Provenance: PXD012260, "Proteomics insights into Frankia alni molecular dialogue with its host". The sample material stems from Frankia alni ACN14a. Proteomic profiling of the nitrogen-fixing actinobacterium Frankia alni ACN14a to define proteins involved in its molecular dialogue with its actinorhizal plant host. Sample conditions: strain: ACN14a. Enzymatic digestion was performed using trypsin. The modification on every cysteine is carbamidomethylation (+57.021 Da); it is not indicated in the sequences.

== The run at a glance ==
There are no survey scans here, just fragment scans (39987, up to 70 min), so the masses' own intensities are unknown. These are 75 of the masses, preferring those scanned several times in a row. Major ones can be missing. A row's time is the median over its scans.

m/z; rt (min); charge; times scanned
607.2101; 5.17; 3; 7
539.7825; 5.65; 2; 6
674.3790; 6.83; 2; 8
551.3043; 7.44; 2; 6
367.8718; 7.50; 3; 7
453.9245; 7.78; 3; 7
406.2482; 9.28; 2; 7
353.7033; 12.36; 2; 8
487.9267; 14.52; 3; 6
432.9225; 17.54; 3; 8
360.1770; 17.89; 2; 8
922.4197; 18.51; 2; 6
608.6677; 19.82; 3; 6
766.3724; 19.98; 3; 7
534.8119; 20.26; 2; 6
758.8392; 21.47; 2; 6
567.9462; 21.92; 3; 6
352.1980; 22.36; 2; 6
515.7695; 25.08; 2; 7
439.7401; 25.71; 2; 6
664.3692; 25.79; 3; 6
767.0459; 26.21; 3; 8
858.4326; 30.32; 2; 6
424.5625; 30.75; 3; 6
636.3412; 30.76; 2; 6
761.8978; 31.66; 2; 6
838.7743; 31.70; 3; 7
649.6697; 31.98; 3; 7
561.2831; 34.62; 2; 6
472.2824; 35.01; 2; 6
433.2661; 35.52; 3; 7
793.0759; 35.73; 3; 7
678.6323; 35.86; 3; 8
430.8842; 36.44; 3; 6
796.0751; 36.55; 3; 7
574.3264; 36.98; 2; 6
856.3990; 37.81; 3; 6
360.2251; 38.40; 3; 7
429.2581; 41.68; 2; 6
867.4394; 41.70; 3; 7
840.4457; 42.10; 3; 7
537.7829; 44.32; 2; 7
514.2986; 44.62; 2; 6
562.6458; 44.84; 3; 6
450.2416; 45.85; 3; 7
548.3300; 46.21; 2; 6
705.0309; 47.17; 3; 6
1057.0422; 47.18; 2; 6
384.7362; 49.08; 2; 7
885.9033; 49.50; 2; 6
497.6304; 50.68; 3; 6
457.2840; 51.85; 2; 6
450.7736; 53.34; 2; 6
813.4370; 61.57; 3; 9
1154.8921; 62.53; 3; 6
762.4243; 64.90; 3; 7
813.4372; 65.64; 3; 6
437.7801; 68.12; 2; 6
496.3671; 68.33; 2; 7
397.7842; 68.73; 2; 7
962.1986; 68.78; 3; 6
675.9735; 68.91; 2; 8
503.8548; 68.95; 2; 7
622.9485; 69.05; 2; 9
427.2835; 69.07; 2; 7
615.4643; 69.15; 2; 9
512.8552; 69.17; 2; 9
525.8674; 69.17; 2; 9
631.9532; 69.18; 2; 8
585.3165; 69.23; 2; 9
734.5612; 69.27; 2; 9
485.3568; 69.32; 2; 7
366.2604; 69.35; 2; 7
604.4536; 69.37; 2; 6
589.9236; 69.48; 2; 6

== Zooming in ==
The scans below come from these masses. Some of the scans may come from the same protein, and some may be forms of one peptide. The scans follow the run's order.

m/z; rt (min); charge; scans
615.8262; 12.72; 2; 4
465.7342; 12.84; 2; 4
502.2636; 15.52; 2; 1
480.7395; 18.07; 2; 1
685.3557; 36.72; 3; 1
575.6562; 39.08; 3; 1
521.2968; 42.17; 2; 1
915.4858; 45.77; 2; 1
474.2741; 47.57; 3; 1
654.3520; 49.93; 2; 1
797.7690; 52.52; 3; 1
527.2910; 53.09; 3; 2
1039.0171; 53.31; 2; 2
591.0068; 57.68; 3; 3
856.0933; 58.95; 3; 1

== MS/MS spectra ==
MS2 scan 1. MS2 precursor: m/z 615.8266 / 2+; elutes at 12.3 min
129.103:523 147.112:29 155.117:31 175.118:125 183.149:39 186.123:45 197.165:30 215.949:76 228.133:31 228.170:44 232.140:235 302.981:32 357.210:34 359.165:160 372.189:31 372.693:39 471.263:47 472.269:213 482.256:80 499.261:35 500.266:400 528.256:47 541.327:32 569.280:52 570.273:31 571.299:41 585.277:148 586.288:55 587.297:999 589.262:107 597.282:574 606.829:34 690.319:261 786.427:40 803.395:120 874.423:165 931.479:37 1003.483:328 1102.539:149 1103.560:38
Likeliest peptide: no peptide assigned

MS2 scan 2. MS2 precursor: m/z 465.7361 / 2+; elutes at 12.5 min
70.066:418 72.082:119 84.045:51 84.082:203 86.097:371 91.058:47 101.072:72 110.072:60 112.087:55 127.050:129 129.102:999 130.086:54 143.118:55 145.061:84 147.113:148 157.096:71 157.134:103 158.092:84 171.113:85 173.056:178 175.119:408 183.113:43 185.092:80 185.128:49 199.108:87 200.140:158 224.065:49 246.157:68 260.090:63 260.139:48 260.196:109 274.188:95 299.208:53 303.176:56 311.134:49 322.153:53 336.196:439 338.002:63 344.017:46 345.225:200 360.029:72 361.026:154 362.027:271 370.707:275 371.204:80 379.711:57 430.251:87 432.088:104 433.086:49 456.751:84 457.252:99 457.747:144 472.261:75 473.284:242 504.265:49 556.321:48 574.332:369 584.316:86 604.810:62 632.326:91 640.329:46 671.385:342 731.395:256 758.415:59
Likeliest peptide: GDSPTQAVR
Estimated confidence: 0.99
Peak annotations: 70.066 imm(P); 72.082 imm(V); 84.045 imm(Q-NH3); 101.072 imm(Q); 112.087 imm(R-NH3); 143.118 internal AV-CO; 145.061 a2; 157.096 internal SP-CO; 158.092 y1-NH3; 171.113 internal AV; 173.056 b2; 175.119 y1; 185.092 internal SP; 199.108 internal PT; 260.090 b3; 274.188 y2; 336.196 y6²⁺; 345.225 y3; 370.707 y7-H2O²⁺; 379.711 y7²⁺; 473.284 y4; 556.321 y5-H2O; 574.332 y5; 671.385 y6; 758.415 y7
Likely also present: AKVQDELK (2+, m/z 465.77): 147.113 y1; 200.140 b2; 260.196 y2; 299.208 b3; 504.265 y4; 632.326 y5; 731.395 y6

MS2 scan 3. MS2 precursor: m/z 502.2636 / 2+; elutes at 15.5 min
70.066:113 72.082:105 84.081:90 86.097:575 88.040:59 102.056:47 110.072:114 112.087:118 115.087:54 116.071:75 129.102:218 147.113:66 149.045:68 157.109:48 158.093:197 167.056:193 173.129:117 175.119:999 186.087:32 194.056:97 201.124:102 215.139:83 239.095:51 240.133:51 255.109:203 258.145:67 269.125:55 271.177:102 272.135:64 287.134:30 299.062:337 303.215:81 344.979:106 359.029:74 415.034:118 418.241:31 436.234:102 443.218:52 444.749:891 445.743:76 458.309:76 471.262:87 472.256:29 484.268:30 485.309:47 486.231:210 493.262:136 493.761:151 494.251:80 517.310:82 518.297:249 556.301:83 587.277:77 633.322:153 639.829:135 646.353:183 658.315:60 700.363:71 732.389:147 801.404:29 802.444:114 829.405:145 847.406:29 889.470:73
Likeliest peptide: DRVDTLER
Estimated confidence: 0.99
Peak annotations: 72.082 imm(V); 86.097 imm(L/I); 88.040 a1; 102.056 imm(E); 112.087 imm(R-NH3); 157.109 y1-H2O; 158.093 y1-NH3; 175.119 y1; 215.139 internal TL; 255.109 b2-NH3; 272.135 b2; 287.134 y2-NH3; 436.234 y7-NH3²⁺; 444.749 y7²⁺; 486.231 b4; 493.262 prec-H2O²⁺; 493.761 prec-H2O²⁺ 13C; 518.297 y4; 587.277 b5; 633.322 y5; 700.363 b6; 732.389 y6; 829.405 b7
Likely also present: LSGVEVDRK (2+, m/z 501.78): 147.113 y1; 201.124 b2; 258.145 b3; 303.215 y2; 418.241 y3; 517.310 y4; 646.353 y5; 802.444 y7; 889.470 y8

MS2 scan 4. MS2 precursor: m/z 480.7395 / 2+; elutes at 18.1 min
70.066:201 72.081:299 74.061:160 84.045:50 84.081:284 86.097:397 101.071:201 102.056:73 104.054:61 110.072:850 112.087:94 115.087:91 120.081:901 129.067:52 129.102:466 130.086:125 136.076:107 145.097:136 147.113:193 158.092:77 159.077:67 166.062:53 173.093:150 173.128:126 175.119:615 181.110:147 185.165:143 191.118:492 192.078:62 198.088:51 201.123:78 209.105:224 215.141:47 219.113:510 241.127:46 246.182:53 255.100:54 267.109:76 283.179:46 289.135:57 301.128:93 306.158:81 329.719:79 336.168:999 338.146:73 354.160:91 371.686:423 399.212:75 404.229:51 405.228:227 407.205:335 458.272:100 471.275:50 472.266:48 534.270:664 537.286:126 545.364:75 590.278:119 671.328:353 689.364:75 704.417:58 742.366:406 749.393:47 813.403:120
Likeliest peptide: FAAHEVMR
Estimated confidence: 0.99
Peak annotations: 72.081 imm(V); 84.045 imm(E-H2O); 102.056 imm(E); 104.054 imm(M); 110.072 imm(H); 112.087 imm(R-NH3); 120.081 imm(F); 158.092 y1-NH3; 175.119 y1; 181.110 internal AH-CO; 191.118 a2; 209.105 internal AH; 219.113 b2; 267.109 internal HE; 289.135 y2-NH3; 306.158 y2; 336.168 y5²⁺; 338.146 internal AHE; 371.686 y6²⁺; 405.228 y3; 407.205 y7²⁺; 534.270 y4; 671.328 y5; 742.366 y6; 813.403 y7

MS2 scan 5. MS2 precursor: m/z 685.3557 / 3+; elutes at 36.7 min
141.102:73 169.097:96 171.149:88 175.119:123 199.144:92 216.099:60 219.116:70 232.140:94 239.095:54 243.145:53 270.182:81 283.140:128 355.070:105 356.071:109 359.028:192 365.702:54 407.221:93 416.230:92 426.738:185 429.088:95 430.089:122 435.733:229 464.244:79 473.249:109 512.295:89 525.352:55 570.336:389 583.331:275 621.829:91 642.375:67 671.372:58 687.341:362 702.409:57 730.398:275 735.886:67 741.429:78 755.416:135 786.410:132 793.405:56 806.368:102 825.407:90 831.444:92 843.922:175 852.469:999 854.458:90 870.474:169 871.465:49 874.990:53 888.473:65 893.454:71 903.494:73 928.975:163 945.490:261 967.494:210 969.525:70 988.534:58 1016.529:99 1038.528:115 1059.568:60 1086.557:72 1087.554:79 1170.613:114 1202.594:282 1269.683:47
Likeliest peptide: RANVAAFTGGAADPANPANLR
Estimated confidence: 0.99
Peak annotations: 141.102 internal PA-CO; 169.097 internal PA; 175.119 y1; 216.099 internal TGG; 283.140 internal PAN; 365.702 b7²⁺; 407.221 b8-H2O²⁺; 416.230 b8²⁺; 426.738 y8²⁺; 435.733 b9-H2O²⁺; 464.244 b10-H2O²⁺; 473.249 b10²⁺; 512.295 b5; 570.336 y5; 583.331 b6; 702.409 a7; 730.398 b7; 755.416 y7; 831.444 b8; 852.469 y8; 888.473 b9; 945.490 b10; 967.494 y9; 988.534 a11; 1016.529 b11; 1038.528 y10; 1059.568 a12; 1087.554 b12; 1202.594 b13

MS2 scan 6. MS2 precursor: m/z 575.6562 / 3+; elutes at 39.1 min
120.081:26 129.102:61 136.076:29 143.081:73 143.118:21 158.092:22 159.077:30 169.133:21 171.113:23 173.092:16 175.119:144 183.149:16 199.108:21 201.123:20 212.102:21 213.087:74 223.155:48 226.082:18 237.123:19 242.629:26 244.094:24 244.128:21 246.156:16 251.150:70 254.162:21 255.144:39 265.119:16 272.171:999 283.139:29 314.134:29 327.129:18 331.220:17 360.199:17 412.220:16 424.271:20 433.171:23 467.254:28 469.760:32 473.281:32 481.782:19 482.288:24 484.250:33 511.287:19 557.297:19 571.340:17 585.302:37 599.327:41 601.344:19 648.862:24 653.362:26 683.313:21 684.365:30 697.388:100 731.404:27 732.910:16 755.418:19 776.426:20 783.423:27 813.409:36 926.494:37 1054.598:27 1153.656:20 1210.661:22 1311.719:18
Likeliest peptide: AATGTGLVKLEVTPDPR
Estimated confidence: 0.99
Peak annotations: 143.081 b2; 143.118 internal GL-CO; 158.092 y1-NH3; 159.077 internal TG; 171.113 internal GL; 173.092 internal AT; 175.119 y1; 199.108 internal TP; 201.123 internal VT; 213.087 internal PD; 242.629 y4²⁺; 244.128 b3; 254.162 y2-H2O; 255.144 y2-NH3; 272.171 y2; 283.139 b4-H2O; 314.134 internal TPD; 484.250 y4; 585.302 y5; 653.362 b8-H2O; 684.365 y6; 732.910 y14-NH3²⁺; 783.423 y15-NH3²⁺; 813.409 y7; 926.494 y8; 1153.656 y10

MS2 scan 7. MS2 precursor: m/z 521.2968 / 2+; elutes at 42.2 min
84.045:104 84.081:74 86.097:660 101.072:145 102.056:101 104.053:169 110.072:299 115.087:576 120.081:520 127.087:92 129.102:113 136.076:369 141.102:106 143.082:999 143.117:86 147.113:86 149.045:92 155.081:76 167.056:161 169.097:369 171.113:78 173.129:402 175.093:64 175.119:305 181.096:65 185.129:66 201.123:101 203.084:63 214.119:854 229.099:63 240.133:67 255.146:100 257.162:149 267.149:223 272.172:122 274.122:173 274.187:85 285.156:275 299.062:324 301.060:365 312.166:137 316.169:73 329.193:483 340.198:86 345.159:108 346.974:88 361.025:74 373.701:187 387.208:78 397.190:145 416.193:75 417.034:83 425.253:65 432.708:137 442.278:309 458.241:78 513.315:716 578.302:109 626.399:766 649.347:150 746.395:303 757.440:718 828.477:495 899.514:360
Likeliest peptide: AAAAMLALGPR
Estimated confidence: 0.99
Peak annotations: 86.097 imm(L/I); 104.053 imm(M); 115.087 a2; 127.087 internal GP-CO; 143.082 b2; 143.117 internal LG-CO; 155.081 internal GP; 171.113 internal LG; 175.119 y1; 185.129 internal LA; 203.084 internal AM; 214.119 b3; 255.146 y2-NH3; 257.162 y5²⁺; 272.172 y2; 274.122 internal AAM; 285.156 b4; 312.166 y3-NH3; 316.169 internal AML; 329.193 y3; 345.159 internal AAAM; 387.208 internal AAML; 416.193 b5; 425.253 y4-NH3; 442.278 y4; 513.315 y5; 626.399 y6; 757.440 y7; 828.477 y8; 899.514 y9

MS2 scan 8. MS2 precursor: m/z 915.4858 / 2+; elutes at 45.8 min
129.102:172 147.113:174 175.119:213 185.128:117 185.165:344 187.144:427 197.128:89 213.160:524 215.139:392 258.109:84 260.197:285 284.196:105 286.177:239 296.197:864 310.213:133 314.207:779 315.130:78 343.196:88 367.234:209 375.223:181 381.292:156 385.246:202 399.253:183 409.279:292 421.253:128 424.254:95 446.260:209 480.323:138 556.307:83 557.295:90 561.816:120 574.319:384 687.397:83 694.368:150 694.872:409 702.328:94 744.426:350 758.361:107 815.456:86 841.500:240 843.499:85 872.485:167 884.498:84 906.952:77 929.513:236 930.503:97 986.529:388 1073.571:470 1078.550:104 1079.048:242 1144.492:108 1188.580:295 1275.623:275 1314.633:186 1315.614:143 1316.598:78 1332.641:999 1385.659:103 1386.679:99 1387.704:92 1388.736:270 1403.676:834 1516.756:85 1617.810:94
Likeliest peptide: VLTIAGSDSGGGAGIQADLK
Estimated confidence: 0.99
Peak annotations: 129.102 y1-H2O; 147.113 y1; 185.128 internal IA; 185.165 a2; 187.144 internal LT-CO; 197.128 internal LT-H2O; 213.160 b2; 215.139 internal LT; 260.197 y2; 286.177 internal TIA; 296.197 b3-H2O; 314.207 b3; 315.130 internal QAD; 343.196 internal TIAG; 375.223 y3; 409.279 b4-H2O; 446.260 y4; 480.323 b5-H2O; 556.307 y5-H2O; 557.295 y5-NH3; 574.319 y5; 687.397 y6; 744.426 y7; 815.456 y8; 872.485 y9; 929.513 y10; 986.529 y11; 1073.571 y12; 1188.580 y13; 1275.623 y14; 1314.633 y15-H2O; 1315.614 y15-NH3; 1332.641 y15; 1385.659 y16-H2O; 1403.676 y16; 1516.756 y17; 1617.810 y18

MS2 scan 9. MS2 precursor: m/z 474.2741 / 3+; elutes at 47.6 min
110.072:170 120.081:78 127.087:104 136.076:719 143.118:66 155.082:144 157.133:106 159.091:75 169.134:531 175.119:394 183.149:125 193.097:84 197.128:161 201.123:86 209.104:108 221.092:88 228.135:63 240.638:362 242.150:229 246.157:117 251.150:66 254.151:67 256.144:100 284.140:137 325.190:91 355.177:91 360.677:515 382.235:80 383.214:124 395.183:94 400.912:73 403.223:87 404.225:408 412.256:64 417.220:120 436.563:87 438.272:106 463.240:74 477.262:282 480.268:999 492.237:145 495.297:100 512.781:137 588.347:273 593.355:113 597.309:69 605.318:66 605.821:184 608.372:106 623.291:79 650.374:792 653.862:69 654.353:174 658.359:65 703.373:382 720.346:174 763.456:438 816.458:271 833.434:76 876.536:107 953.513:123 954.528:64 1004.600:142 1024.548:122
Likeliest peptide: YGPVGAILGLPHAR
Estimated confidence: 0.99
Peak annotations: 110.072 imm(H); 127.087 internal GP-CO; 136.076 imm(Y); 155.082 internal GP; 169.134 internal PV-CO; 175.119 y1; 193.097 a2; 197.128 internal PV; 209.104 internal HA; 221.092 b2; 228.135 internal VGA; 240.638 y4²⁺; 242.150 internal GAI; 246.157 y2; 254.151 internal GPV; 382.235 y7²⁺; 383.214 y3; 400.912 y12³⁺; 417.220 b4; 438.272 internal PVGAI; 463.240 y4-NH3; 480.268 y4; 593.355 y5; 650.374 y6; 658.359 b7; 763.456 y7; 876.536 y8; 1004.600 y10
Likely also present: LPWAHLDIAGTAR (3+, m/z 474.26): 404.225 y4; 588.347 y6; 605.318 b5; 703.373 y7; 816.458 y8; 833.434 b7; 953.513 y9; 1024.548 y10

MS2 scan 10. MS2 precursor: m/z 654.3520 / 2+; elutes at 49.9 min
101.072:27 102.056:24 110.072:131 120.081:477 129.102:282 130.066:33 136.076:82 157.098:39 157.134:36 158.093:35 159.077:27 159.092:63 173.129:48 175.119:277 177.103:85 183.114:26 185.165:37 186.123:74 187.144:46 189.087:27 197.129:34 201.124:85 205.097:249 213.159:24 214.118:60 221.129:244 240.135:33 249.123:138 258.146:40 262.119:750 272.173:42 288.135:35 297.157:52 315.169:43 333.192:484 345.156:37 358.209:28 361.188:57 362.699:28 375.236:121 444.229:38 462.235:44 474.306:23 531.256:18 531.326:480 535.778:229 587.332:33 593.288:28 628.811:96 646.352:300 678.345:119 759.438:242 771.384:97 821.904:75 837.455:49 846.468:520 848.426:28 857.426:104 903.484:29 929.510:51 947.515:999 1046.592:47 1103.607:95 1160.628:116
Likeliest peptide: FGGVTSLDGVSLR
Estimated confidence: 0.99
Peak annotations: 120.081 imm(F); 129.102 internal GV-CO; 157.098 internal GV; 158.093 y1-NH3; 173.129 internal VT-CO; 175.119 y1; 177.103 a2; 183.114 internal VT-H2O; 189.087 internal TS; 201.124 internal VT; 205.097 b2; 214.118 internal GGV; 240.135 internal GVT-H2O; 258.146 internal GVT; 262.119 b3; 315.169 y6-NH3²⁺; 333.192 a4; 358.209 y3-NH3; 361.188 b4; 375.236 y3; 444.229 b5-H2O; 462.235 b5; 474.306 y4; 531.256 b6-H2O; 531.326 y5; 646.352 y6; 759.438 y7; 846.468 y8; 929.510 y9-H2O; 947.515 y9; 1046.592 y10; 1103.607 y11; 1160.628 y12

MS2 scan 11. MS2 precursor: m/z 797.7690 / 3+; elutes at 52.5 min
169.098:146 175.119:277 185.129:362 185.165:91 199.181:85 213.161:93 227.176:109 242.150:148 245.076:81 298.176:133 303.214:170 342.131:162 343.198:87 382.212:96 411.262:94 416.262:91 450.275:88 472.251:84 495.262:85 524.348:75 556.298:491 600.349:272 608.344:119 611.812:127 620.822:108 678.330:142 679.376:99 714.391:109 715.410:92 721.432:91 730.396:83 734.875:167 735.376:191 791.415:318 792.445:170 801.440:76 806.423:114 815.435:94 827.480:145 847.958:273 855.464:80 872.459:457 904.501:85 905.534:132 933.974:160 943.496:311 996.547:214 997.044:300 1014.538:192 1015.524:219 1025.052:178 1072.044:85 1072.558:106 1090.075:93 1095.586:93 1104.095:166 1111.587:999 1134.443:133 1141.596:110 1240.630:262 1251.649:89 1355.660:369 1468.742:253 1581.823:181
Likeliest peptide: ALGTGPSLLLLDEPAAGTNPAEKR
Estimated confidence: 0.99
Peak annotations: 169.098 internal PA; 175.119 y1; 185.129 b2; 199.181 internal LL-CO; 227.176 internal LL; 242.150 b3; 245.076 internal DE; 298.176 internal PSL; 303.214 y2; 342.131 internal DEP; 343.198 b4; 382.212 b5-H2O; 411.262 internal PSLL; 472.251 y9²⁺; 524.348 internal PSLLL; 556.298 y11²⁺; 600.349 y5; 611.812 y12-H2O²⁺; 620.822 y12²⁺; 678.330 y13²⁺; 679.376 b8-H2O; 714.391 y6; 734.875 y14²⁺; 735.376 y14²⁺ 13C; 791.415 y15²⁺; 815.435 y7; 847.958 y16²⁺; 872.459 y8; 904.501 y17²⁺; 943.496 y9; 996.547 y19²⁺; 997.044 y19²⁺ 13C; 1014.538 y10; 1025.052 y20²⁺; 1095.586 y22-NH3²⁺; 1104.095 y22²⁺; 1111.587 y11; 1240.630 y12; 1355.660 y13; 1468.742 y14; 1581.823 y15

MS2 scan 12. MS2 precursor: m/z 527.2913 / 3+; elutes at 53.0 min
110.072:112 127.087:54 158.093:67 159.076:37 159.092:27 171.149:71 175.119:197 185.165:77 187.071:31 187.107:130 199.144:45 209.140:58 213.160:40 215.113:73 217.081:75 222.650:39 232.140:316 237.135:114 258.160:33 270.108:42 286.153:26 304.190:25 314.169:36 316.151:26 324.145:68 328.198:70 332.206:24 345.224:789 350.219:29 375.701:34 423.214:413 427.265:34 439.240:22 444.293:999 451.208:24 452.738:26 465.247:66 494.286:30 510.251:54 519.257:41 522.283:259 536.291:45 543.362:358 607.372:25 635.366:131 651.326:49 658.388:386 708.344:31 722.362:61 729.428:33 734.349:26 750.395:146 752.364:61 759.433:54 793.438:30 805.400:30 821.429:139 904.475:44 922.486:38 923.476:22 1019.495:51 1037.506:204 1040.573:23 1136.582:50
Likeliest peptide: unknown

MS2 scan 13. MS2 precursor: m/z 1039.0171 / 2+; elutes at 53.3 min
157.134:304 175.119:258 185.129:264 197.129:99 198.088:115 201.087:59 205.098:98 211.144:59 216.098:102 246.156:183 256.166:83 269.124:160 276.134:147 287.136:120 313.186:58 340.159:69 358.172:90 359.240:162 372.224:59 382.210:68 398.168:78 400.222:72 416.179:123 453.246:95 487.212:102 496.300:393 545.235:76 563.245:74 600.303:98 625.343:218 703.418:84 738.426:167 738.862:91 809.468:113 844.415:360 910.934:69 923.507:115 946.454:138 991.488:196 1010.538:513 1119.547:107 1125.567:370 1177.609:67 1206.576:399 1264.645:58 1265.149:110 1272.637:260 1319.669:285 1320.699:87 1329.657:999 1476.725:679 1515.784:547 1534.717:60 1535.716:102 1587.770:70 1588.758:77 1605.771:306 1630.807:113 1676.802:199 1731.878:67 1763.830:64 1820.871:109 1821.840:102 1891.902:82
Likeliest peptide: no reliable match
Several fragments fit a peptide of similar m/z: GFAATDPVLSQFPEQDTVR (2+, m/z 1039.51): 175.119 y1; 205.098 b2; 276.134 b3; 563.245 b6; 844.415 y7; 991.488 y8; 1119.547 y9; 1206.576 y10; 1515.784 y13; 1588.758 b15; 1630.807 y14

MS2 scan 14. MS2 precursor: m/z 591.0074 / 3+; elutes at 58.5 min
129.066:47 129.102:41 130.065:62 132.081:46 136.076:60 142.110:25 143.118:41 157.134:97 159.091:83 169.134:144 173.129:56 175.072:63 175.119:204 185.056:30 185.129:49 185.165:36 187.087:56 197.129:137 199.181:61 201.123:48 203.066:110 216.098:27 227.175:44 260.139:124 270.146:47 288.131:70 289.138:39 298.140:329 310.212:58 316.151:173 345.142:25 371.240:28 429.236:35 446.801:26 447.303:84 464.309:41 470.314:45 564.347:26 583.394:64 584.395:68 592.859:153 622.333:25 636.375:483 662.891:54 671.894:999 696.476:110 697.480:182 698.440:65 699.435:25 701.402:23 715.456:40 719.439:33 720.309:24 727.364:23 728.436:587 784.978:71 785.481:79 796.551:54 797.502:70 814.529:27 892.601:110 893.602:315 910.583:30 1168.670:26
Likeliest peptide: DSLLASGAEIVTVALRR
Estimated confidence: 0.99
Peak annotations: 129.066 internal GA; 157.134 internal LA-CO; 173.129 internal SL-CO; 175.072 a2; 175.119 y1; 185.056 b2-H2O; 185.129 internal LA; 199.181 internal LL-CO; 201.123 internal SL; 203.066 b2; 216.098 internal ASG; 227.175 internal LL; 298.140 b3-H2O; 316.151 b3; 345.142 internal SGAE; 429.236 b4; 464.309 y8²⁺; 564.347 y10²⁺; 592.859 y11²⁺; 636.375 y12²⁺; 662.891 y13-H2O²⁺; 671.894 y13²⁺; 715.456 y6; 728.436 y14²⁺; 784.978 y15²⁺; 785.481 y15²⁺ 13C; 797.502 y7-NH3; 814.529 y7; 910.583 y8-NH3
Likely also present: TWPVLIVPVR (2+, m/z 590.37): 371.240 y3; 583.394 y5; 696.476 y6; 892.601 y8

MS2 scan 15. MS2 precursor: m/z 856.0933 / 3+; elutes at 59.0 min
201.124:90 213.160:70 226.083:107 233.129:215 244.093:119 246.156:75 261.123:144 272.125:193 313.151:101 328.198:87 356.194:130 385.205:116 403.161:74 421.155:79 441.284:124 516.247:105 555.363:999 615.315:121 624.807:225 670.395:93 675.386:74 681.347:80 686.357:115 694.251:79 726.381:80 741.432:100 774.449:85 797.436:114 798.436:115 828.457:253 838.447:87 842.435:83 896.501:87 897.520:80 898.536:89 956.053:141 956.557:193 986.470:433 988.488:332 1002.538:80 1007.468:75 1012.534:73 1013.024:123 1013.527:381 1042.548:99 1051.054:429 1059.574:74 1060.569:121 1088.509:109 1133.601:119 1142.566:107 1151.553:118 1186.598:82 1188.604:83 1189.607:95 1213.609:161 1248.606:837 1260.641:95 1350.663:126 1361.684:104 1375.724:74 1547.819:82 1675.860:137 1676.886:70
Likeliest peptide: AAELMVADGFTVLPYCSADPVLAR
Estimated confidence: 0.99
Peak annotations: 201.124 internal TV; 213.160 internal VL; 233.129 internal PY-CO; 244.093 internal ADG; 246.156 y2; 261.123 internal PY; 272.125 b3; 385.205 b4; 421.155 internal PYC; 441.284 y4-NH3; 516.247 b5; 555.363 y5; 615.315 b6; 624.807 y11²⁺; 670.395 y6; 681.347 y12²⁺; 686.357 b7; 694.251 internal PYCSAD; 741.432 y7; 828.457 y8; 988.488 y9; 1088.509 b11-H2O; 1151.553 y10; 1248.606 y11; 1361.684 y12

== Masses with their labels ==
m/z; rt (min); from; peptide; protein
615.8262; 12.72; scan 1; unassigned; -
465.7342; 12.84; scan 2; GDSPTQAVR; thiD
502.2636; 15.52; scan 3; DRVDTLER; Flavin-dependent oxidoreductase (Q0RGK4)
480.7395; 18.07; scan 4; FAAHEVMR; thiG
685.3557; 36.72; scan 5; RANVAAFTGGAADPANPANLR; Flavin-dependent oxidoreductase (Q0RGK4)
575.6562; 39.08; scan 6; AATGTGLVKLEVTPDPR; thiG
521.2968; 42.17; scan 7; AAAAMLALGPR; thiD
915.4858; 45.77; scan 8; VLTIAGSDSGGGAGIQADLK; thiD
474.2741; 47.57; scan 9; YGPVGAILGLPHAR; braF
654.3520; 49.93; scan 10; FGGVTSLDGVSLR; braF
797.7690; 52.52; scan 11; ALGTGPSLLLLDEPAAGTNPAEKR; braF
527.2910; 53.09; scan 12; unassigned; -
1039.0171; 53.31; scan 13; unassigned; -
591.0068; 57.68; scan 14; DSLLASGAEIVTVALRR; thiG
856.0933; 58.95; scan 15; AAELMVADGFTVLPYCSADPVLAR; thiG

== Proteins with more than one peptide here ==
- Scans 2, 7 and 8: 3 peptides of Bifunctional: hydroxy-methylpyrimidine kinase (HMP kinase) hydroxy-phosphomethylpyrimidine kinase (HMP-P kinase) (thiD, Q0RDL7). These scans cover residues 35-54, 188-198 and 252-260 of its 291 residues.
- Scans 3 and 5: 2 peptides of Flavin-dependent oxidoreductase (FRAAL4742, Q0RGK4). These scans cover residues 106-113 and 154-174 of its 283 residues.
- Scans 4, 6, 14 and 15: 4 peptides of Thiazole synthase (thiG, Q0RFM2). These scans cover residues 18-42, 85-101 and 113-136 of its 269 residues.
- Scans 9, 10 and 11: 3 peptides of Branched-chain amino acid transport protein (ABC superfamily, atp_bind) (braF, Q0RSQ9). These scans cover residues 28-40, 129-142 and 185-208 of its 320 residues.